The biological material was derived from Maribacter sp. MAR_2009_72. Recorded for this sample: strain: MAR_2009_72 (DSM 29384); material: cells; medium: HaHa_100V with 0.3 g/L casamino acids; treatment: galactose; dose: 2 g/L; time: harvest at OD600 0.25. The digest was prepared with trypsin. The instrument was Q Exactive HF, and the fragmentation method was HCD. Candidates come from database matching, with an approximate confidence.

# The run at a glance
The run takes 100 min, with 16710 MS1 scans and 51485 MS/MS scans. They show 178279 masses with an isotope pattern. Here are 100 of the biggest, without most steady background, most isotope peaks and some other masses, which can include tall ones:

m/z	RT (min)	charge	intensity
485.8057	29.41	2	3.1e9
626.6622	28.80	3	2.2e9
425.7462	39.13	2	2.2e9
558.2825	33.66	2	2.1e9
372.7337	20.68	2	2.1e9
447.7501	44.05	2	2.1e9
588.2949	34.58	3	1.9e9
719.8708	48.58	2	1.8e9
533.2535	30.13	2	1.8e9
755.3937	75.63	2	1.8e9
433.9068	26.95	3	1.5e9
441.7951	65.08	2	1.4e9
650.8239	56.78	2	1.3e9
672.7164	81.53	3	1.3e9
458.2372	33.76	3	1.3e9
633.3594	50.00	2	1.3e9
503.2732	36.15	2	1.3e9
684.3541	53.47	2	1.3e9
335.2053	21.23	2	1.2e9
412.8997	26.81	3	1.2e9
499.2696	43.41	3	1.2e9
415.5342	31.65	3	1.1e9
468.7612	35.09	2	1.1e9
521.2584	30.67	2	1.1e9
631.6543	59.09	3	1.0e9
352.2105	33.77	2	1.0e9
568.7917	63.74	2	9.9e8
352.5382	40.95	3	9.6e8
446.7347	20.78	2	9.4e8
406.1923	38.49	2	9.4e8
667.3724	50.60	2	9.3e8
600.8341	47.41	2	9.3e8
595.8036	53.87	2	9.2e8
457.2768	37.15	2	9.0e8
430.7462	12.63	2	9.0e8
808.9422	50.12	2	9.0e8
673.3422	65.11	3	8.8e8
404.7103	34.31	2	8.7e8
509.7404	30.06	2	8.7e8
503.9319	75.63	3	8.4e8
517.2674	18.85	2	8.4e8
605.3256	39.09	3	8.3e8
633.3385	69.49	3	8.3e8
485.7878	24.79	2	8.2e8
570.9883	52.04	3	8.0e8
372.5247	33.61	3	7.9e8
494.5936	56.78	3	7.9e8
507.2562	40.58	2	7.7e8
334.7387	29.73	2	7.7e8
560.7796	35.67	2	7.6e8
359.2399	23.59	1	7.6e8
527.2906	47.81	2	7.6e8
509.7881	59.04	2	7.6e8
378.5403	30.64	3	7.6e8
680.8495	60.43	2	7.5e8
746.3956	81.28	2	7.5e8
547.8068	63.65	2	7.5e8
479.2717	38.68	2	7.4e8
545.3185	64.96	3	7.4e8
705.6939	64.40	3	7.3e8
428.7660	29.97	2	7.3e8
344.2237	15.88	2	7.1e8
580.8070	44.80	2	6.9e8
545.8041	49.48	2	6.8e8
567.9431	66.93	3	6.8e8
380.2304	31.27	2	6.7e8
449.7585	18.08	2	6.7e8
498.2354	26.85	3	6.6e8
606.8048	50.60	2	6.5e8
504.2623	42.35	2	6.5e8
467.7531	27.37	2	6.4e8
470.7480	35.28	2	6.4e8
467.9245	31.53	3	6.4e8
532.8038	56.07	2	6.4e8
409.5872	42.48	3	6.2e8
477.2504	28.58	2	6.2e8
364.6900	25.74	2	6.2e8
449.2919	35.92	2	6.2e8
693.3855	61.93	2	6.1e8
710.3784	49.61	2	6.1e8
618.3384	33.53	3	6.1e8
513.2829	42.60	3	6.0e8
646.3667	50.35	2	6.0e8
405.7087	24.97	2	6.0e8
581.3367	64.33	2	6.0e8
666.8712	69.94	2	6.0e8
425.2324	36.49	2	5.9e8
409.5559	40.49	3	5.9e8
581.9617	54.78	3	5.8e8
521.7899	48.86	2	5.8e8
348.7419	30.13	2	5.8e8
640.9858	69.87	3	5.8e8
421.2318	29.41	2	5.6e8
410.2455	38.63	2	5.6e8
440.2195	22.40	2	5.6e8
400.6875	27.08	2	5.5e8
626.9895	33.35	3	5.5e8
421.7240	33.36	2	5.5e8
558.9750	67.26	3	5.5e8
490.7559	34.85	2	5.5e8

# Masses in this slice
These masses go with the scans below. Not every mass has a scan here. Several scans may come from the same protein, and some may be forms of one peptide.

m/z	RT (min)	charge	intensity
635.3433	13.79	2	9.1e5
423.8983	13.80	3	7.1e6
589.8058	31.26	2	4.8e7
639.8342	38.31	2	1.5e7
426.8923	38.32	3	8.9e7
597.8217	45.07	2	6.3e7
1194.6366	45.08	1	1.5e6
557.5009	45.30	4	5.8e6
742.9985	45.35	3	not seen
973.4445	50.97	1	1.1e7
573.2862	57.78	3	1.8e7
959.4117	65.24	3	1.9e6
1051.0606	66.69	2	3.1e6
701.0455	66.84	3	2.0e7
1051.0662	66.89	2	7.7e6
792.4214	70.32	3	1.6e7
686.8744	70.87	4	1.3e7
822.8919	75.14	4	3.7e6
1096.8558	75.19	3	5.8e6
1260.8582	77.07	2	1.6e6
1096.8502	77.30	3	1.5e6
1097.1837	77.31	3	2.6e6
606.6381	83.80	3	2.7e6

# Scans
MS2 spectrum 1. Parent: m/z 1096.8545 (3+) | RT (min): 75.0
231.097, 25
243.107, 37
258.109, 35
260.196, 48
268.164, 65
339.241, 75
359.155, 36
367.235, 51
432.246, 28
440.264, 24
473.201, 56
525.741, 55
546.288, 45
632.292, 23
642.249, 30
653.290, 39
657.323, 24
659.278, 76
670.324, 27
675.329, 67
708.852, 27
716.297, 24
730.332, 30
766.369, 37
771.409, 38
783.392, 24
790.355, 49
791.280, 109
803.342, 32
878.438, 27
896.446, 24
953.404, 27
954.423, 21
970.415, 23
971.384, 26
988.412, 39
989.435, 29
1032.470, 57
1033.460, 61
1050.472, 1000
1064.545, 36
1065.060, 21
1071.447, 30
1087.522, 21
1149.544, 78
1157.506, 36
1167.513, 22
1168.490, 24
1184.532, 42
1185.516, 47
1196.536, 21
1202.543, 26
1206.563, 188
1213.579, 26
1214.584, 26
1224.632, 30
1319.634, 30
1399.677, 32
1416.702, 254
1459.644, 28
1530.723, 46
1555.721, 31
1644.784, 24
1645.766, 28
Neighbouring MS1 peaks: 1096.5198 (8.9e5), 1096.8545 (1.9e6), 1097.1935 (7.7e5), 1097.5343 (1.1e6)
Ions assigned:
260.196 y2 +LK
432.246 y4 +GD
546.288 y5 +N
675.329 y6 +E
790.355 y7 +D
1050.472 y9 +PY
525.741 y9(2+)
1149.544 y10 +V
1206.563 y11 +G
1319.634 y12 +L
1416.702 y13 +P
708.852 y13(2+)
1530.723 y14 +N
1644.784 y15 +N
231.097 b2 +TE
359.155 b3 +Q
473.201 b4 +N
659.278 b5 +W
716.297 b6 +G
988.412 b9 +SNA
1202.543 b11 +TL
1459.644 b14 +GEA
657.323 y6-18
1032.470 y9-18
1399.677 y13-17
642.249 b5-17
971.384 b9-17
1071.447 b10-18
1184.532 b11-18
1185.516 b11-17
243.107 internal-QN
258.109 internal-EQ
268.164 internal-PLG
367.235 internal-PLGV
Sequences that fit:
1) TEQNWGSNATLGEALANNPLGVPYDENGDLK as its M+1 isotope (prob. 90%)

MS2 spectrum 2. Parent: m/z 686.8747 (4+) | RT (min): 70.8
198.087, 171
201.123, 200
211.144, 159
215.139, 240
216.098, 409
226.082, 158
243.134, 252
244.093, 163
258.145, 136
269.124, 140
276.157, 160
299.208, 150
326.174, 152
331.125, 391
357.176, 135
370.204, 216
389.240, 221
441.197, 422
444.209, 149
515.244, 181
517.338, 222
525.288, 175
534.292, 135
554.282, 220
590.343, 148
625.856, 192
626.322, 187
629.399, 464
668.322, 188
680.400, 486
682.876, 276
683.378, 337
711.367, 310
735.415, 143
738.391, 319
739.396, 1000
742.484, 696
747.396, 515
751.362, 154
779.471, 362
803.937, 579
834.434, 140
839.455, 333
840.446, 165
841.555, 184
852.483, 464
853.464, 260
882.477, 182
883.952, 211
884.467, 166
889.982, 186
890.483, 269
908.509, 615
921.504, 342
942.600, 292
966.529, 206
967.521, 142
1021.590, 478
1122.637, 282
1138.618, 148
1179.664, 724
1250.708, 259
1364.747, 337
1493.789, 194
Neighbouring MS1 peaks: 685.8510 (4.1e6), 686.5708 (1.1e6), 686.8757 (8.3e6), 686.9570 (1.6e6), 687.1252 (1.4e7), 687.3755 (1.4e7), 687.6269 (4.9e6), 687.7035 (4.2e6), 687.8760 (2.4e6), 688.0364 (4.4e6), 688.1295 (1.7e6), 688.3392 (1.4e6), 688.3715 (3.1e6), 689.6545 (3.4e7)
Ions assigned:
276.157 y2 +EK
389.240 y3 +L
517.338 y4 +K
680.400 y5 +Y
779.471 y6 +V
908.509 y7 +E
1021.590 y8 +L
1122.637 y9 +T
1179.664 y10 +G
590.343 y10(2+)
1250.708 y11 +A
625.856 y11(2+)
1364.747 y12 +N
682.876 y12(2+)
1493.789 y13 +E
747.396 y13(2+)
803.937 y14(2+) +I
839.455 y15(2+) +A
889.982 y16(2+) +T
299.208 b3 +IGK
739.396 b7
370.204 b7(2+)
852.483 b8 +I
966.529 b9 +N
534.292 b10(2+) +T
1138.618 b11 +A
258.145 y2-18
738.391 y13-18(2+)
525.288 b10-18(2+)
211.144 internal-PL
215.139 internal-TL
226.082 internal-EN-18
243.134 internal-IE
244.093 internal-EN
326.174 internal-PLD
357.176 internal-IEN
441.197 internal-PLDD
554.282 internal-PLDDI
668.322 internal-PLDDIN
683.378 y12(2+)+i
890.483 y16(2+)+i
Sequences that fit:
1) IGKPLDDINTAIENAGTLEVYKLEK (prob. 99%)
Probably mixed in: TNDLAGDGTTTATVLAQAIVK [z=3] - b2 216.098, b3 331.125, b4 444.209, b5 515.244, y6 629.399, y7 742.484, y8 841.555, y9 942.600

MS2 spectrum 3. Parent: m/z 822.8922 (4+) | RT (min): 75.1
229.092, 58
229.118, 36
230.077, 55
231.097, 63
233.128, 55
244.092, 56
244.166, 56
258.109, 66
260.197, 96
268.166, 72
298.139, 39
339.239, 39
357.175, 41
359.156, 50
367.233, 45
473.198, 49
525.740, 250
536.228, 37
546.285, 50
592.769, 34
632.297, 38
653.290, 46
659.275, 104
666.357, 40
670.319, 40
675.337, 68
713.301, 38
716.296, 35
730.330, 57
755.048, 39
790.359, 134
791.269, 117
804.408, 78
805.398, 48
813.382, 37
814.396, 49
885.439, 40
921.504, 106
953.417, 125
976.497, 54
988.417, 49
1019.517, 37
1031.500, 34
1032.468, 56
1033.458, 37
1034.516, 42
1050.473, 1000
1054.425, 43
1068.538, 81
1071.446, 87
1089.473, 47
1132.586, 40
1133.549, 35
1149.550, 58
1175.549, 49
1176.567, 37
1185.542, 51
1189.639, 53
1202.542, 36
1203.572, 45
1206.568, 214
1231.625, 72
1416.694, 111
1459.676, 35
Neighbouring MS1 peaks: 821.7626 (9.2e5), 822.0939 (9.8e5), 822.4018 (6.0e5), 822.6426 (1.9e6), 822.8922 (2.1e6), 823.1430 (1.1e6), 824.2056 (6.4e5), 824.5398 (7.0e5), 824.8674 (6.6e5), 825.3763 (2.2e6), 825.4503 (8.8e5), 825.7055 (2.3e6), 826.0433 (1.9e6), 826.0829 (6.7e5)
Ions assigned:
260.197 y2 +LK
546.285 y5 +NGD
675.337 y6 +E
790.359 y7 +D
953.417 y8 +Y
1050.473 y9 +P
525.740 y9(2+)
1149.550 y10 +V
1206.568 y11 +G
1416.694 y13 +PL
231.097 b2 +TE
359.156 b3 +Q
473.198 b4 +N
659.275 b5 +W
716.296 b6 +G
988.417 b9 +SNA
1089.473 b10 +T
1202.542 b11 +L
1032.468 y9-18
1033.458 y9-17
814.396 y15-17(2+)
1034.516 y20-18(2+)
1071.446 b10-18
229.092 internal-NN
229.118 internal-DL
244.092 internal-EN
258.109 internal-EQ
268.166 internal-PLG
367.233 internal-PLGV
Sequences that fit:
1) TEQNWGSNATLGEALANNPLGVPYDENGDLK as its M+1 isotope (prob. 85%)
2) TEQNWGSNATLGEALANN[Deamidated]PLGVPYDENGDLK (prob. 5%)
3) TEQNWGSNATLGEALAN[Deamidated]NPLGVPYDENGDLK (prob. 5%)
Either deamidation, or the instrument picked a heavier isotope.

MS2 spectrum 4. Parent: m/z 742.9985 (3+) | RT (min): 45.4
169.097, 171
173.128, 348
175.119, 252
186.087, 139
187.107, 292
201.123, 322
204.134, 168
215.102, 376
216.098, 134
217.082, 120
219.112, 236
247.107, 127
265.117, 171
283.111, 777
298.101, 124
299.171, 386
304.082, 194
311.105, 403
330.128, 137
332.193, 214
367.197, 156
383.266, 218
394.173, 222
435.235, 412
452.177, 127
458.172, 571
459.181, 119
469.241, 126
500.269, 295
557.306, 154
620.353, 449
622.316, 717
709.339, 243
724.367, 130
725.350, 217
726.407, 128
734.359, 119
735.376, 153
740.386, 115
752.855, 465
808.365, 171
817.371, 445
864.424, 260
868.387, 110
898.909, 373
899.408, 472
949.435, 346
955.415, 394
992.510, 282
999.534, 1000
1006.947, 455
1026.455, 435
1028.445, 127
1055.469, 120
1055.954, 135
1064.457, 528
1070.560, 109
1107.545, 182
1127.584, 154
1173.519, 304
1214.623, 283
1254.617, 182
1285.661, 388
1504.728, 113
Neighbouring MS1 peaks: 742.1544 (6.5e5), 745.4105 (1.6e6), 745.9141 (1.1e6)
Ions assigned:
175.119 y1 +R
435.235 y3 +PY
620.353 y5 +GK
735.376 y6 +D
864.424 y7 +E
992.510 y8 +K
1107.545 y9 +D
1254.617 y10 +F
709.339 y11(2+) +Y
1504.728 y12 +S
752.855 y12(2+)
817.371 y13(2+) +E
898.909 y14(2+) +Y
949.435 y15(2+) +T
1006.947 y16(2+) +D
1064.457 y17(2+) +D
215.102 b2 +VD
330.128 b3 +D
808.365 y13-18(2+)
1055.469 y17-18(2+)
1055.954 y17-17(2+)
187.107 a2
899.408 y14(2+)+i
Sequences that fit:
1) VDDTYESYFDKEDGKPYR (prob. 99%)
Probably mixed in: M[Oxidation]YFASDMPGTYGK [z=2] - y2 204.134, b2 311.105, y3 367.197, b3 458.172, y6 622.316, y8 868.387, y9 955.415, y10 1026.455, y11 1173.519

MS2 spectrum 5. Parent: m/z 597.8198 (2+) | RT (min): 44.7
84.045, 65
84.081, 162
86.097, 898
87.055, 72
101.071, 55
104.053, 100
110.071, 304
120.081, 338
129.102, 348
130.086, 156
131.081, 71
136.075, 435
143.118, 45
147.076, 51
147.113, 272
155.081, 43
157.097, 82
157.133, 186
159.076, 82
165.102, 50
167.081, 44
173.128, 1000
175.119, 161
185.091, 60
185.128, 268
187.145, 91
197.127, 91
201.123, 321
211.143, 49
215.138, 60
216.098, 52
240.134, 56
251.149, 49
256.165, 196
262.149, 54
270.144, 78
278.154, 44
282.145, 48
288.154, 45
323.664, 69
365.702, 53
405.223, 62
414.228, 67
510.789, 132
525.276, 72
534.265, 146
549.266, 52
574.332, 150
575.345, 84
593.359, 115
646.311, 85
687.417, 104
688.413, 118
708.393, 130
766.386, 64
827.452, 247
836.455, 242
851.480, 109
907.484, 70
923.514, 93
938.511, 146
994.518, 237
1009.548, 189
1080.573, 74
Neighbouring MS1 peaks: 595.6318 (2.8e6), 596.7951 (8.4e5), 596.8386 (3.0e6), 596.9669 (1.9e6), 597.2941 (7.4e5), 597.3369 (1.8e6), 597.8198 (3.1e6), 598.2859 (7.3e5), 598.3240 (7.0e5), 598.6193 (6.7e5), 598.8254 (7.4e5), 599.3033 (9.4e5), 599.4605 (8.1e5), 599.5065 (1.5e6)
Ions assigned:
147.113 y1 +K
593.359 y5
708.393 y6 +N[Deamidated]
836.455 y8 +GA
907.484 y9 +A
994.518 y10 +S
201.123 b2 +SI
288.154 b3 +S
129.102 y1-18
130.086 y1-17
270.144 b3-18
173.128 a2
131.081 internal-SA-28
159.076 internal-SA
216.098 internal-SAG
84.081 imm(K-17)
86.097 imm(L/I)
136.075 imm(Y)
Sequences that fit:
1) SISAGAN[Deamidated]GYLLK (prob. 98%)

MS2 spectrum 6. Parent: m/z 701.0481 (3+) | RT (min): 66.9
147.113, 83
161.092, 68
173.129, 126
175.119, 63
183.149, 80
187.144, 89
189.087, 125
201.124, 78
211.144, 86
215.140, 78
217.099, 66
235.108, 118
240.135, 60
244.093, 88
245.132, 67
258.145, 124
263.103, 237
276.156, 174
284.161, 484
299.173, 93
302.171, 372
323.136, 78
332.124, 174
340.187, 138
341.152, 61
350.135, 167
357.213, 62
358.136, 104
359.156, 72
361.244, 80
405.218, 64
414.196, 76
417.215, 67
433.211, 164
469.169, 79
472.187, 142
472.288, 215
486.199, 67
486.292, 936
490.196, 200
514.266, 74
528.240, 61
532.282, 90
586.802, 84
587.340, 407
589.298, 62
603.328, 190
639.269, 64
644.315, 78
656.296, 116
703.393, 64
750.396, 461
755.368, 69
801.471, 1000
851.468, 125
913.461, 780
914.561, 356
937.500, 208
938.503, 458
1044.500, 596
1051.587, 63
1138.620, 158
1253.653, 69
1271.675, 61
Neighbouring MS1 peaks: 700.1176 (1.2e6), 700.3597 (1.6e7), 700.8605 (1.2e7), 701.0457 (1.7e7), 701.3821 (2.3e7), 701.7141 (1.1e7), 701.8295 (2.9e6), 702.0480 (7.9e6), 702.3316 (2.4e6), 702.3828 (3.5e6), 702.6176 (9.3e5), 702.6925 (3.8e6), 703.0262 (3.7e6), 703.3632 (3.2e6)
Ions assigned:
147.113 y1 +K
276.156 y2 +E
486.292 y4 +PI
587.340 y5 +T
801.471 y7 +TL
914.561 y8 +I
1271.675 y11 +DNQ
189.087 b2 +TS
302.171 b3 +L
433.211 b4 +M
532.282 b5 +V
589.298 b6 +G
258.145 y2-18
284.161 b3-18
514.266 b5-18
161.092 a2
405.218 a4
173.129 internal-SL-28
183.149 internal-PI-28
187.144 internal-IT-28
201.124 internal-SL
211.144 internal-PI
215.140 internal-IT
244.093 internal-QD
245.132 internal-LM
299.173 internal-GIQ
340.187 internal-PIE
358.136 internal-QDN
414.196 internal-GIQD
Sequences that fit:
1) TSLMVGIQDNQITLTPIEK (prob. 99%)

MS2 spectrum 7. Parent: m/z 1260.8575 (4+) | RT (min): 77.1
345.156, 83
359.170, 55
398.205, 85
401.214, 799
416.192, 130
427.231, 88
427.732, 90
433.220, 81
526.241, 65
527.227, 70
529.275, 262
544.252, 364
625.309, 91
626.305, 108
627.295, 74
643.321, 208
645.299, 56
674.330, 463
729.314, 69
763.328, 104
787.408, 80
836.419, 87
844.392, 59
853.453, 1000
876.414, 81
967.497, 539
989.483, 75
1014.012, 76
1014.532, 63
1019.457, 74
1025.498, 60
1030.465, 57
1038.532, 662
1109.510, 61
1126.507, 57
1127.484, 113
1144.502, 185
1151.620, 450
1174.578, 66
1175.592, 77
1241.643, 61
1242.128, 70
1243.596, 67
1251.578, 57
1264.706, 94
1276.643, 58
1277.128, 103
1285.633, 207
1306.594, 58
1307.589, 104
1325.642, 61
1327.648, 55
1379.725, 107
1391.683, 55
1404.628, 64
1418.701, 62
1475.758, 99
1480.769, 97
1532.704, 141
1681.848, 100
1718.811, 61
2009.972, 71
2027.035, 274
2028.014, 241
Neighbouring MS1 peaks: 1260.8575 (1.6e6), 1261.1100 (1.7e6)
Ions assigned: none made
Sequences that fit: unknown

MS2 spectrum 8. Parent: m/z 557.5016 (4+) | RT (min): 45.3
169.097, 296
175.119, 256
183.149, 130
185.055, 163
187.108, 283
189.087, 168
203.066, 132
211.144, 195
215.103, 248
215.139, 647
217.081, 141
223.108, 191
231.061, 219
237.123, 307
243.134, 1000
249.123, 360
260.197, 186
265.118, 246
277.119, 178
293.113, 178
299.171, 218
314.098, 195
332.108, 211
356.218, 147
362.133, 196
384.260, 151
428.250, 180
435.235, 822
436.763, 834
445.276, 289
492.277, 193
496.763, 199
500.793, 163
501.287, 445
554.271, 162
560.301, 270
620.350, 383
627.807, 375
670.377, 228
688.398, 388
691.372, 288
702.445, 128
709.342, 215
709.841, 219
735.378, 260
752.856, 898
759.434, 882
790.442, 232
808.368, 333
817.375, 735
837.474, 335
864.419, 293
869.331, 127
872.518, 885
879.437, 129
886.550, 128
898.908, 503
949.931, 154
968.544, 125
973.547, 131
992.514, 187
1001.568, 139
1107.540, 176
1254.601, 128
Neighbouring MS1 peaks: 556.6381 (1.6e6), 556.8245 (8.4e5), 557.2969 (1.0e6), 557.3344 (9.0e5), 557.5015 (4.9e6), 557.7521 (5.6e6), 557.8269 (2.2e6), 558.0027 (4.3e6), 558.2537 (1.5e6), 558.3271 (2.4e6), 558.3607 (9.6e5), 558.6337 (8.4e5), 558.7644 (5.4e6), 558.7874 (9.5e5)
The same neutral mass as scan 4, at another charge and at about the same time. Shared peaks include that scan's y7, y8, y9, y10, y11(2+), y12(2+), y13(2+) and y14(2+).
Ions assigned:
175.119 y1 +R
435.235 y3 +PY
620.350 y5 +GK
735.378 y6 +D
864.419 y7 +E
992.514 y8 +K
496.763 y8(2+)
1107.540 y9 +D
554.271 y9(2+)
1254.601 y10 +F
627.807 y10(2+)
709.342 y11(2+) +Y
752.856 y12(2+) +S
817.375 y13(2+) +E
898.908 y14(2+) +Y
215.103 b2 +VD
808.368 y13-18(2+)
187.108 a2
314.098 internal-DDT-18
332.108 internal-DDT
709.841 y11(2+)+i
Sequences that fit:
1) VDDTYESYFDKEDGKPYR (prob. 99%)

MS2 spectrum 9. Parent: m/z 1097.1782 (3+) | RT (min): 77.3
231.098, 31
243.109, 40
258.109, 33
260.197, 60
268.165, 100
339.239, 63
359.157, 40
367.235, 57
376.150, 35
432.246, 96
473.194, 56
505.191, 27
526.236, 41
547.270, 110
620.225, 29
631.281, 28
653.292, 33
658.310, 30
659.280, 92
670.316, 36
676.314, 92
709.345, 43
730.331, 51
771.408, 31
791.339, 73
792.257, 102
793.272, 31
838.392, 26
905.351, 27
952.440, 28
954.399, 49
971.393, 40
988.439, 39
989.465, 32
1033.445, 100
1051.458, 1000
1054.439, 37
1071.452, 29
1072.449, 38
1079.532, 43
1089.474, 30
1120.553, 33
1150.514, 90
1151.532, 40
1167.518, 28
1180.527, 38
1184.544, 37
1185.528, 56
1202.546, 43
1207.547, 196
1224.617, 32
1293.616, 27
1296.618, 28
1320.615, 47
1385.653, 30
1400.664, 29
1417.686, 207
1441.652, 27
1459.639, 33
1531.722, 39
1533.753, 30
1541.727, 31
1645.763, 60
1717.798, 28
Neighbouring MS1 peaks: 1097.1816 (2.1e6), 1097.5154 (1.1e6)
Ions assigned:
260.197 y2 +LK
432.246 y4 +GD
547.270 y5 +N[Deamidated]
676.314 y6 +E
791.339 y7 +D
954.399 y8 +Y
1051.458 y9 +P
526.236 y9(2+)
1150.514 y10 +V
1207.547 y11 +G
1320.615 y12 +L
1417.686 y13 +P
709.345 y13(2+)
1531.722 y14 +N
1645.763 y15 +N
231.098 b2 +TE
359.157 b3 +Q
473.194 b4 +N
659.280 b5 +W
1089.474 b10
1202.546 b11 +L
1459.639 b14 +GEA
658.310 y6-18
1033.445 y9-18
1400.664 y13-17
971.393 b9-17
1071.452 b10-18
1072.449 b10-17
1184.544 b11-18
1185.528 b11-17
1441.652 b14-18
631.281 a5
243.109 internal-QN
258.109 internal-EQ
268.165 internal-PLG
367.235 internal-PLGV
376.150 internal-PYD
505.191 internal-PYDE
Sequences that fit:
1) TEQNWGSNATLGEALANNPLGVPYDEN[Deamidated]GDLK as its M+1 isotope (prob. 90%)

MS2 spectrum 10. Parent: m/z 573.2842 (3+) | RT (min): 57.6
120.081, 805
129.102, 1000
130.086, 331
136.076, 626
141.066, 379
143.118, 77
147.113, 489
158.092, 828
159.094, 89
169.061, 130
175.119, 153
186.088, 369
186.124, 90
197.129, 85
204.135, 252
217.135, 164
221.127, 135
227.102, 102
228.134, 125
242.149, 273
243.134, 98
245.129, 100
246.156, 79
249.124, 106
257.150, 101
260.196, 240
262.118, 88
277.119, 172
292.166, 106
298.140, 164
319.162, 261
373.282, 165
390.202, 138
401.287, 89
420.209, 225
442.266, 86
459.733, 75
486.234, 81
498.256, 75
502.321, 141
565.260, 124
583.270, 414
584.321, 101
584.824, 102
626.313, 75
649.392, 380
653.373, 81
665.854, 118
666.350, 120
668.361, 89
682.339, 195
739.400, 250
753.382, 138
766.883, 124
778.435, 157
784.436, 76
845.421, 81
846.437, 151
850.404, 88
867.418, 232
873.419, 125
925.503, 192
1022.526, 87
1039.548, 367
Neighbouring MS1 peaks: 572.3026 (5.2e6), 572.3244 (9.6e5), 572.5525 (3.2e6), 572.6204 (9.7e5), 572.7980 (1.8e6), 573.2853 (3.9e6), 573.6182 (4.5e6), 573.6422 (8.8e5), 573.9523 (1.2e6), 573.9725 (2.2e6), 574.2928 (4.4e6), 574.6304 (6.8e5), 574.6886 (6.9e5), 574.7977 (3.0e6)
Ions assigned:
147.113 y1 +K
260.196 y2 +I
373.282 y3 +L
502.321 y4 +E
649.392 y5 +F
778.435 y6 +E
925.503 y7 +F
1039.548 y8 +N
584.321 y9(2+) +K
665.854 y10(2+) +Y
766.883 y12(2+) +SD
186.088 b2 +NA
129.102 y1-18
130.086 y1-17
1022.526 y8-17
169.061 b2-17
158.092 a2
243.134 internal-EL
249.124 internal-FE-28
262.118 internal-NF
277.119 internal-FE
292.166 internal-YK
390.202 internal-FEL
120.081 imm(F)
136.076 imm(Y)
159.094 a2+i
584.824 y9(2+)+i
666.350 y10(2+)+i
Sequences that fit:
1) NASDYKNFEFELIK (prob. 99%)

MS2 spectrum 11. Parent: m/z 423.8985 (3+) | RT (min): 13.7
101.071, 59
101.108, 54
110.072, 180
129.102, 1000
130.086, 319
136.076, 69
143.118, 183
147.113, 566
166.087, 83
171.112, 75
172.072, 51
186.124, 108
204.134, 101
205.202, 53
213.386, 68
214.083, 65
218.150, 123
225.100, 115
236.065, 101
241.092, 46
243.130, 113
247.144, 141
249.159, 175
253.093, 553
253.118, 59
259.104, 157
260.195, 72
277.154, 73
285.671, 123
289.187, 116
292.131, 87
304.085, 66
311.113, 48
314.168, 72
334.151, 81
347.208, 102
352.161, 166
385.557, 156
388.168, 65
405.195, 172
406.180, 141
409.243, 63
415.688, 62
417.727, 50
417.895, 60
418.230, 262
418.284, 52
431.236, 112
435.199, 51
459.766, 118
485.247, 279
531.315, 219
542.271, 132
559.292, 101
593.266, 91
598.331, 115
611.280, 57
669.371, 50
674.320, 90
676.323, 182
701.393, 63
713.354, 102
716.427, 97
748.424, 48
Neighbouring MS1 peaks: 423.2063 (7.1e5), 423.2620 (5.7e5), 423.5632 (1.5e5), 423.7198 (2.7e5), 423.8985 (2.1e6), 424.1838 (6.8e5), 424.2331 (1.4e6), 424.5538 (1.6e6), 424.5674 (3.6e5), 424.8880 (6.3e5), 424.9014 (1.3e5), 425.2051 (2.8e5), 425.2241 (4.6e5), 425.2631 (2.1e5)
Ions assigned:
147.113 y1 +K
218.150 y2 +A
289.187 y3 +A
418.230 y4 +E
531.315 y5 +L
716.427 y7 +GK
409.243 y8(2+) +T
459.766 y9(2+) +T
385.557 y11(3+) +HV
253.093 b2 +DH
352.161 b3 +V
611.280 b6 +TTG
129.102 y1-18
130.086 y1-17
334.151 b3-18
435.199 b4-18
593.266 b6-18
417.727 b8-18(2+)
225.100 a2
417.895 parent-18(3+)
101.108 imm(K)
110.072 imm(H)
Sequences that fit:
1) DHVTTGKLEAAK (prob. 99%)
Probably mixed in: VRNDLDQQQR [z=3] - y3 431.236, b4 485.247, y4 559.292, b5 598.331, y5 674.320, b6 713.354

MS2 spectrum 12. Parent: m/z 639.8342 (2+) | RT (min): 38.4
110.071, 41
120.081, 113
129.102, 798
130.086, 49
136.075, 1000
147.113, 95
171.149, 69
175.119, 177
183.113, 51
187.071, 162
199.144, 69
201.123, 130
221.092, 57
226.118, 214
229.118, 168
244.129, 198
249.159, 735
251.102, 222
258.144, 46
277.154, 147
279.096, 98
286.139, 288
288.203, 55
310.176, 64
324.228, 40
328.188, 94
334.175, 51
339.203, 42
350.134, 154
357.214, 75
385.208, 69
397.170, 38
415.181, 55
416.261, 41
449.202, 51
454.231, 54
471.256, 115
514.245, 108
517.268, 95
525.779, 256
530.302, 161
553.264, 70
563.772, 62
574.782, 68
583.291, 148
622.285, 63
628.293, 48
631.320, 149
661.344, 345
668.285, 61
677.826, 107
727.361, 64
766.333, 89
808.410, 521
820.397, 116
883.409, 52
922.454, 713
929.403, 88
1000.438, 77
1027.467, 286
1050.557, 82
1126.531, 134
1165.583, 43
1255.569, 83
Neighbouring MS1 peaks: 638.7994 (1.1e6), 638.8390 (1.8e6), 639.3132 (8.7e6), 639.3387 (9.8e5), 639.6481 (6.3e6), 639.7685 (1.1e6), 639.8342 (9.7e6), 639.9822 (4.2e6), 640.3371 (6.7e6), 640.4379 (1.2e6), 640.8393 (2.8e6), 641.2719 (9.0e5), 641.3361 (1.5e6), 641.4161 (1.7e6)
Ions assigned:
175.119 y1 +R
288.203 y2 +I
416.261 y3 +Q
530.302 y4 +N
661.344 y5 +M
808.410 y6 +F
922.454 y7 +N
1050.557 y8 +K
525.779 y8(2+)
1165.583 y9 +D
583.291 y9(2+)
229.118 b2 +ID
357.214 b3 +K
471.256 b4 +N
517.268 y8-17(2+)
574.782 y9-17(2+)
339.203 b3-18
454.231 b4-17
201.123 a2
631.320 parent-17(2+)
120.081 imm(F)
Sequences that fit:
1) IDKNFMNQIR (prob. 99%)
Probably mixed in: LYGEVVEVGSSKDENYK [z=3] - y1 147.113, b2 277.154, y2 310.176, b3 334.175, y4 553.264, y5 668.285, y7 883.409, y9 1027.467, y10 1126.531

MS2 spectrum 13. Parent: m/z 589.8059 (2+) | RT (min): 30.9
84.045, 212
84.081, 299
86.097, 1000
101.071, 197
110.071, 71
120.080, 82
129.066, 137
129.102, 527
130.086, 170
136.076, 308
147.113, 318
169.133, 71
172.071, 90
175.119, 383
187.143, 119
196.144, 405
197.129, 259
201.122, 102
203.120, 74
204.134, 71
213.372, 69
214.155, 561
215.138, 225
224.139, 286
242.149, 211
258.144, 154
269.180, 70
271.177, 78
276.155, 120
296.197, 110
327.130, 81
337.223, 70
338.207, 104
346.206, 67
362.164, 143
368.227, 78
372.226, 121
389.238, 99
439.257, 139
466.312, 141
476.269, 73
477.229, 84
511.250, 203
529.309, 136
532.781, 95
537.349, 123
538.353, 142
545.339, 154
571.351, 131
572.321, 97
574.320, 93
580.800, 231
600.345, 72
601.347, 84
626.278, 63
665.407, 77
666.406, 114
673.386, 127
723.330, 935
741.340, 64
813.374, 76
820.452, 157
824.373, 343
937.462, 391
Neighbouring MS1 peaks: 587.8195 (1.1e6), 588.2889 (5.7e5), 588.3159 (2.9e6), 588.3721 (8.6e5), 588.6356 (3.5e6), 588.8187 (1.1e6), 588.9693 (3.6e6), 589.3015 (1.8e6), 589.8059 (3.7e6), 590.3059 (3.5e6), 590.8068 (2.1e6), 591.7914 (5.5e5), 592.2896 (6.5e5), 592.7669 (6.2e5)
Ions assigned:
147.113 y1 +K
511.250 y4 +NSY
626.278 y5 +D
723.330 y6 +P
824.373 y7 +T
937.462 y8 +I
242.149 b2 +QI
129.102 y1-18
130.086 y1-17
224.139 b2-18
337.223 b3-18
338.207 b3-17
439.257 b4-17
101.071 a1
214.155 a2
580.800 parent-18(2+)
187.143 internal-IT-28
197.129 internal-IT-18
215.138 internal-IT
327.130 internal-PDN
84.045 imm(Q-17)
84.081 imm(K-17)
86.097 imm(L/I)
136.076 imm(Y)
Sequences that fit:
1) QIITPDNSYK (prob. 99%)

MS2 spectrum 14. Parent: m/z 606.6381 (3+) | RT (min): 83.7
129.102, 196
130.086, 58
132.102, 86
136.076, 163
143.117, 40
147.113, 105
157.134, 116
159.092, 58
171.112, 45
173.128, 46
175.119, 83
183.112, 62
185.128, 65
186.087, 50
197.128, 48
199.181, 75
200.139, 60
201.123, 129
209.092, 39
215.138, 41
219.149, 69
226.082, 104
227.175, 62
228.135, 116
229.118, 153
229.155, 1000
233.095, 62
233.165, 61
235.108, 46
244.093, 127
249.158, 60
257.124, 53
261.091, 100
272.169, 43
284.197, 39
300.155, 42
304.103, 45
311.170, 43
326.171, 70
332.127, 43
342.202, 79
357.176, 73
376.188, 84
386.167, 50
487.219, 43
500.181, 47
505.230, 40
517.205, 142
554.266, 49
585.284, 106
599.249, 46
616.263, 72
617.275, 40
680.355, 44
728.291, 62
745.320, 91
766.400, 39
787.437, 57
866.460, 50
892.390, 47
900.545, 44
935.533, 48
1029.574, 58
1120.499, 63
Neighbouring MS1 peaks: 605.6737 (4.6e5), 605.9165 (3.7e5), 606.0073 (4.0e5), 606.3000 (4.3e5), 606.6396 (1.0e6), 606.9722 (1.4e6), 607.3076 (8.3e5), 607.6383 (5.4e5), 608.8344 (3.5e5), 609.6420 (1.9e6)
Ions assigned:
132.102 y1 +L
229.155 y2 +P
261.091 b2 +ME
332.127 b3 +A
517.205 b5 +NA
745.320 b7 +VE
892.390 b8 +F
1120.499 b10 +LD
500.181 b5-17
599.249 b6-17
728.291 b7-17
233.095 a2
257.124 internal-ANA
300.155 internal-AVE
342.202 internal-LDL
357.176 internal-LNE
376.188 internal-VEF
386.167 internal-EANA
505.230 internal-EFLD
Sequences that fit:
1) MEANAVEFLDLLNEPL (prob. 99%)

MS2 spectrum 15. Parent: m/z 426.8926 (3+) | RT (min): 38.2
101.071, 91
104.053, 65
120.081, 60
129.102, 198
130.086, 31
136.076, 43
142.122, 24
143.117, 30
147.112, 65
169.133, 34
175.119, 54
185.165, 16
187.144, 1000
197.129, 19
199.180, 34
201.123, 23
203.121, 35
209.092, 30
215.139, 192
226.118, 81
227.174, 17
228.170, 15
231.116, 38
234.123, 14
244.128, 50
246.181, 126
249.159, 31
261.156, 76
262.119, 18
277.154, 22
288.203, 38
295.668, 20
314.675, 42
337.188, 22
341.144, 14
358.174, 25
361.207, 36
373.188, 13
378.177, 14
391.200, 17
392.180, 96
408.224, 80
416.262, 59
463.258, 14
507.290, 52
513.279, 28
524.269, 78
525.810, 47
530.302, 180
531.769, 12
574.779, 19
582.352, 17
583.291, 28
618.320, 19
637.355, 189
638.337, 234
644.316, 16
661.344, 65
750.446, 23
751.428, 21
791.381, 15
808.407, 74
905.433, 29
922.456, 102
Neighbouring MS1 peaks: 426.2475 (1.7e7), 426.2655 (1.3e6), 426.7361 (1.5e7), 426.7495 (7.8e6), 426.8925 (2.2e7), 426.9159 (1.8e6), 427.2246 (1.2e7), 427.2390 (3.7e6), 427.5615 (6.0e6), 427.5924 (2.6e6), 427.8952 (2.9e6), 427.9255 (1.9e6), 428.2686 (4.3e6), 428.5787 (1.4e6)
The same neutral mass as scan 12, in a different charge state and at about the same time. Recurring here: that scan's y1, y2, y3, y4, y5, y6, y7 and y9(2+).
Ions assigned:
175.119 y1 +R
288.203 y2 +I
416.262 y3 +Q
530.302 y4 +N
661.344 y5 +M
808.407 y6 +F
922.456 y7 +N
583.291 y9(2+) +DK
618.320 b5
513.279 y4-17
644.316 y5-17
791.381 y6-17
905.433 y7-17
574.779 y9-17(2+)
201.123 a2
358.174 internal-DKN
101.071 imm(Q)
104.053 imm(M)
120.081 imm(F)
Sequences that fit:
1) IDKNFMNQIR (prob. 99%)

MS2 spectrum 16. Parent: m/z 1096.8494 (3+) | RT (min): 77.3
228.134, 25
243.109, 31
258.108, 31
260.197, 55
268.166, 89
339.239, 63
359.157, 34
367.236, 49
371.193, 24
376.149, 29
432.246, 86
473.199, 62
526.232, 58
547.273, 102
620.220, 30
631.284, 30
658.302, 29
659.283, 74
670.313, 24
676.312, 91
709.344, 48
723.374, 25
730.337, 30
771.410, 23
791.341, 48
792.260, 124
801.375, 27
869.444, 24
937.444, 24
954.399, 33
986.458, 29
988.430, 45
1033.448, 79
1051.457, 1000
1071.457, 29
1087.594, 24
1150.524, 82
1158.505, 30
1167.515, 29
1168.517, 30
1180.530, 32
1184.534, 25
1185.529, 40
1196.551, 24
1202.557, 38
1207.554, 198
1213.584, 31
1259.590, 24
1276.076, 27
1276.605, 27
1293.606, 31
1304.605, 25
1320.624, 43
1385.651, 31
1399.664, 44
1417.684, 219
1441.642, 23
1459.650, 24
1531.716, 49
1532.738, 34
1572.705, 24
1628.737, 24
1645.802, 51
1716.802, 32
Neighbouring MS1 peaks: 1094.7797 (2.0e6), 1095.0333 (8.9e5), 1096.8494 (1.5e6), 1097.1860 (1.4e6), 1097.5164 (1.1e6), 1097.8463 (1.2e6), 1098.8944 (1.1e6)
Ions assigned:
260.197 y2 +LK
432.246 y4 +GD
547.273 y5 +N[Deamidated]
676.312 y6 +E
791.341 y7 +D
954.399 y8 +Y
1051.457 y9 +P
526.232 y9(2+)
1150.524 y10 +V
1207.554 y11 +G
1320.624 y12 +L
1417.684 y13 +P
709.344 y13(2+)
1531.716 y14 +N
1645.802 y15 +N
1716.802 y16 +A
359.157 b3 +TEQ
473.199 b4 +N
659.283 b5 +W
988.430 b9
1202.557 b11 +TL
1259.590 b12 +G
1459.650 b14 +EA
1572.705 b15 +L
658.302 y6-18
1033.448 y9-18
1399.664 y13-18
1628.737 y15-17
1071.457 b10-18
1184.534 b11-18
1185.529 b11-17
1441.642 b14-18
631.284 a5
243.109 internal-QN
258.108 internal-EQ
268.166 internal-PLG
367.236 internal-PLGV
371.193 internal-LGEA
376.149 internal-PYD
620.220 internal-PYDEN[Deamidated]
Sequences that fit:
1) TEQNWGSNATLGEALANNPLGVPYDEN[Deamidated]GDLK (prob. 99%)

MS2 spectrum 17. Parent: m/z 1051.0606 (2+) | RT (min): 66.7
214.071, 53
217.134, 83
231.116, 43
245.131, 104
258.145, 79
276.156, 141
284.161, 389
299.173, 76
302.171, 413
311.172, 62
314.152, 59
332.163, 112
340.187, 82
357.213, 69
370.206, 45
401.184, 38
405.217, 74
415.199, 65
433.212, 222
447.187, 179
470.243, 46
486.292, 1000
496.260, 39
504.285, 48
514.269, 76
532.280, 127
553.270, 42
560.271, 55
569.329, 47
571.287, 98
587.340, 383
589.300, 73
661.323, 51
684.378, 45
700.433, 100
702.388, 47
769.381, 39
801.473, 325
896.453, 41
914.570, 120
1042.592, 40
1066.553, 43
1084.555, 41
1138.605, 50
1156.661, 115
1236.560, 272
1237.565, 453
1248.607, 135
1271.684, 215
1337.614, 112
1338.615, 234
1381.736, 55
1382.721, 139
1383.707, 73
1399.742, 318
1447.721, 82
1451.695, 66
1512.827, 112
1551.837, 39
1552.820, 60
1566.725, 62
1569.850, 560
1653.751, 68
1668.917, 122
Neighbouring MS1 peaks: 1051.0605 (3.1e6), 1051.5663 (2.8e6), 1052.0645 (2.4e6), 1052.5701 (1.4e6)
Same neutral mass as scan 6, in a different charge state and at about the same time. The peaks in common include scan 6's b4, b5, b6, y2, y4, y5, y7 and y11.
Ions assigned:
276.156 y2 +EK
486.292 y4 +PI
587.340 y5 +T
801.473 y7 +TL
1156.661 y10 +NQI
1271.684 y11 +D
1399.742 y12 +Q
1512.827 y13 +I
1569.850 y14 +G
1668.917 y15 +V
302.171 b3 +TSL
433.212 b4 +M
532.280 b5 +V
589.300 b6 +G
702.388 b7 +I
258.145 y2-18
569.329 y5-18
1381.736 y12-18
1382.721 y12-17
1551.837 y14-18
1552.820 y14-17
284.161 b3-18
415.199 b4-18
514.269 b5-18
571.287 b6-18
684.378 b7-18
1383.707 b13-18
405.217 a4
504.285 a5
231.116 internal-MV
245.131 internal-LM
299.173 internal-GIQ
314.152 internal-SLM-18
332.163 internal-SLM
340.187 internal-PIE
Sequences that fit:
1) TSLMVGIQDNQITLTPIEK (prob. 99%)

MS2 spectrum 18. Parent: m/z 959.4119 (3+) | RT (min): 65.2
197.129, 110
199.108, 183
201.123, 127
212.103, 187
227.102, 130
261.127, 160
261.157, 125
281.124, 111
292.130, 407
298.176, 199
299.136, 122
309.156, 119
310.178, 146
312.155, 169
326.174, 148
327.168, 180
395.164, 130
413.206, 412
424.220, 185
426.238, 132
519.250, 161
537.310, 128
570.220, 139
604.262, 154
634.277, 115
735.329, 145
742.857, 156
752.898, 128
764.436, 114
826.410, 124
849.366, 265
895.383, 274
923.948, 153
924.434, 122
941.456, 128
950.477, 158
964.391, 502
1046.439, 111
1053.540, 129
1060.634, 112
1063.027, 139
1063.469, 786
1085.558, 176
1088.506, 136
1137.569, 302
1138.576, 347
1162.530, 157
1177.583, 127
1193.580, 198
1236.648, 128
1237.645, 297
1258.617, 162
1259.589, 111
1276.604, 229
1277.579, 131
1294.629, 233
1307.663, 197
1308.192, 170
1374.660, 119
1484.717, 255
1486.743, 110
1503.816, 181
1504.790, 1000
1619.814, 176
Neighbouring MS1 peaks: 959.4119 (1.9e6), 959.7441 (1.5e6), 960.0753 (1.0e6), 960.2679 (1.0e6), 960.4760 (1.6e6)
Ions assigned:
519.250 y4
634.277 y5 +D
735.329 y6 +T
849.366 y7 +N
964.391 y8 +D
1063.469 y9 +V
1162.530 y10 +V
292.130 b2 +YQ
570.220 b4 +YD
895.383 b7 +PEV
1046.439 y9-17
604.262 internal-PEVYD
Sequences that fit:
1) YQYDPEVYDYTYNVVDNTDNETR (prob. 90%)

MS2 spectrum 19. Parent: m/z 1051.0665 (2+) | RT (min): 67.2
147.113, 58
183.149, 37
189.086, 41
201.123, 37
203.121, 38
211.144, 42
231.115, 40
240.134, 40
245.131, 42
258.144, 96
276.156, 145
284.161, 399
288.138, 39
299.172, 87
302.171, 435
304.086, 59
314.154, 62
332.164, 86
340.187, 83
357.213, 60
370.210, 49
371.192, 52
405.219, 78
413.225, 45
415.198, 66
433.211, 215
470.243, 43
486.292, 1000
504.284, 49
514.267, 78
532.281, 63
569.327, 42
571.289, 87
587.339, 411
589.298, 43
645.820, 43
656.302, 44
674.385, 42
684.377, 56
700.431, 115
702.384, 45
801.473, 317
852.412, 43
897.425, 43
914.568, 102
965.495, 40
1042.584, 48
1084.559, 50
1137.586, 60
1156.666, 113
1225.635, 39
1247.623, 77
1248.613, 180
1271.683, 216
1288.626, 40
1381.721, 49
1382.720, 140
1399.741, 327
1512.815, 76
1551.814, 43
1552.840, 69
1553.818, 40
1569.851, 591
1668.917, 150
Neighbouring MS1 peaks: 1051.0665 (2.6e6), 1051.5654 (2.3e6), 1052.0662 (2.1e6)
The same neutral mass as scan 6, in a different charge state and at about the same time. The peaks in common include that scan's b5, b6, y1, y2, y4, y5, y7 and y11.
Ions assigned:
147.113 y1 +K
276.156 y2 +E
486.292 y4 +PI
587.339 y5 +T
700.431 y6 +L
801.473 y7 +T
1156.666 y10 +NQI
1271.683 y11 +D
1399.741 y12 +Q
1512.815 y13 +I
1569.851 y14 +G
1668.917 y15 +V
189.086 b2 +TS
302.171 b3 +L
433.211 b4 +M
532.281 b5 +V
589.298 b6 +G
702.384 b7 +I
258.144 y2-18
569.327 y5-18
1381.721 y12-18
1382.720 y12-17
284.161 b3-18
415.198 b4-18
514.267 b5-18
571.289 b6-18
684.377 b7-18
405.219 a4
504.284 a5
183.149 internal-PI-28
201.123 internal-SL
203.121 internal-MV-28
211.144 internal-PI
231.115 internal-MV
245.131 internal-LM
288.138 internal-MVG
299.172 internal-GIQ
314.154 internal-SLM-18
332.164 internal-SLM
340.187 internal-PIE
Sequences that fit:
1) TSLMVGIQDNQITLTPIEK (prob. 99%)

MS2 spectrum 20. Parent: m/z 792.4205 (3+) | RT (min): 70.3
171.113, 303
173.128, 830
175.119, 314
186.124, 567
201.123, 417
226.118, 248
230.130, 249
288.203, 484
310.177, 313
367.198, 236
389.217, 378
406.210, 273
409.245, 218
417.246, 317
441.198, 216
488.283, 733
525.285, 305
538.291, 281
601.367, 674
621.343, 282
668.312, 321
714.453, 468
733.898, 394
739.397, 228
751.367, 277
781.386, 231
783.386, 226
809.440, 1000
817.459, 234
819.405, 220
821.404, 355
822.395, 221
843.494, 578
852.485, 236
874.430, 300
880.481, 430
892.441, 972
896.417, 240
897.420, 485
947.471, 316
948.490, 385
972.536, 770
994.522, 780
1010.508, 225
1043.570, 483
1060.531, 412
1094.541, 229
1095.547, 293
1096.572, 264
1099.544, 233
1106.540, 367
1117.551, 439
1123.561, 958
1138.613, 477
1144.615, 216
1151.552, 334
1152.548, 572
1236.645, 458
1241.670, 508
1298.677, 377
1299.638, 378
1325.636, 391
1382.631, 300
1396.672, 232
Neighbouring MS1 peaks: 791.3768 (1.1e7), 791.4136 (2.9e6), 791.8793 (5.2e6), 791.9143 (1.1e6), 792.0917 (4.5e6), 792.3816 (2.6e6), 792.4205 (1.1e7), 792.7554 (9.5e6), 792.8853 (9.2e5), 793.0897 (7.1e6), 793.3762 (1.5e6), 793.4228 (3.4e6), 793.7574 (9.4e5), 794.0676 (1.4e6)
Ions assigned:
310.177 y2 +YK
409.245 y3 +V
538.291 y4 +E
809.440 y7 +GTL
880.481 y8 +A
994.522 y9 +N
1123.561 y10 +E
1236.645 y11 +I
171.113 b2 +IG
739.397 b7
852.485 b8 +I
1138.613 b11 +NTA
1106.540 y10-17
525.285 b10-18(2+)
441.198 internal-PLDD
Sequences that fit:
1) IGKPLDDINTAIENAGTLEVYK as its M+1 isotope (prob. 99%)

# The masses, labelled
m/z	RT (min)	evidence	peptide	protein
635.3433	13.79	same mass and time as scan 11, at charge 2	DHVTTGKLEAAK	MotA/TolQ/ExbB proton channel family protein (A0ABU7IZG3)
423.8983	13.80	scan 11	DHVTTGKLEAAK	MotA/TolQ/ExbB proton channel family protein (A0ABU7IZG3)
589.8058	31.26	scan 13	QIITPDNSYK	-
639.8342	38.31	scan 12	IDKNFMNQIR	MotA/TolQ/ExbB proton channel family protein (A0ABU7IZG3)
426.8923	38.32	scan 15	IDKNFMNQIR	MotA/TolQ/ExbB proton channel family protein (A0ABU7IZG3)
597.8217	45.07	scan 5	SISAGAN[Deamidated]GYLLK	-
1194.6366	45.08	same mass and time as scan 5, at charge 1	SISAGAN[Deamidated]GYLLK	-
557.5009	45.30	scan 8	VDDTYESYFDKEDGKPYR	-
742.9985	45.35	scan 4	VDDTYESYFDKEDGKPYR	-
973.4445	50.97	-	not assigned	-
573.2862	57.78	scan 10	NASDYKNFEFELIK	-
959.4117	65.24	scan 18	YQYDPEVYDYTYNVVDNTDNETR	-
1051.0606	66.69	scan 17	TSLMVGIQDNQITLTPIEK	-
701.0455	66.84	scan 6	TSLMVGIQDNQITLTPIEK	-
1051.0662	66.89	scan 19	TSLMVGIQDNQITLTPIEK	-
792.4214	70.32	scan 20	IGKPLDDINTAIENAGTLEVYK as its M+1 isotope	MotA/TolQ/ExbB proton channel family protein (A0ABU7IZG3)
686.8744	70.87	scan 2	IGKPLDDINTAIENAGTLEVYKLEK	MotA/TolQ/ExbB proton channel family protein (A0ABU7IZG3)
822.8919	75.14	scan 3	TEQNWGSNATLGEALANNPLGVPYDENGDLK as its M+1 isotope	-
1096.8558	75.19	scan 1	TEQNWGSNATLGEALANNPLGVPYDENGDLK as its M+1 isotope	-
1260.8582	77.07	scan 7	not assigned	-
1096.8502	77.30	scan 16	TEQNWGSNATLGEALANNPLGVPYDEN[Deamidated]GDLK	-
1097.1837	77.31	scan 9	TEQNWGSNATLGEALANNPLGVPYDEN[Deamidated]GDLK as its M+1 isotope	-
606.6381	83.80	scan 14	MEANAVEFLDLLNEPL	MotA/TolQ/ExbB proton channel family protein (A0ABU7IZG3)

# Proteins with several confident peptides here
- Scans 2, 11, 12, 14, 15 and 20: 5 peptides of MotA/TolQ/ExbB proton channel family protein (V1I91_20045, A0ABU7IZG3, Maribacter cobaltidurans). These scans cover residues 66-87, 108-132 and 214-229 of its 229 residues.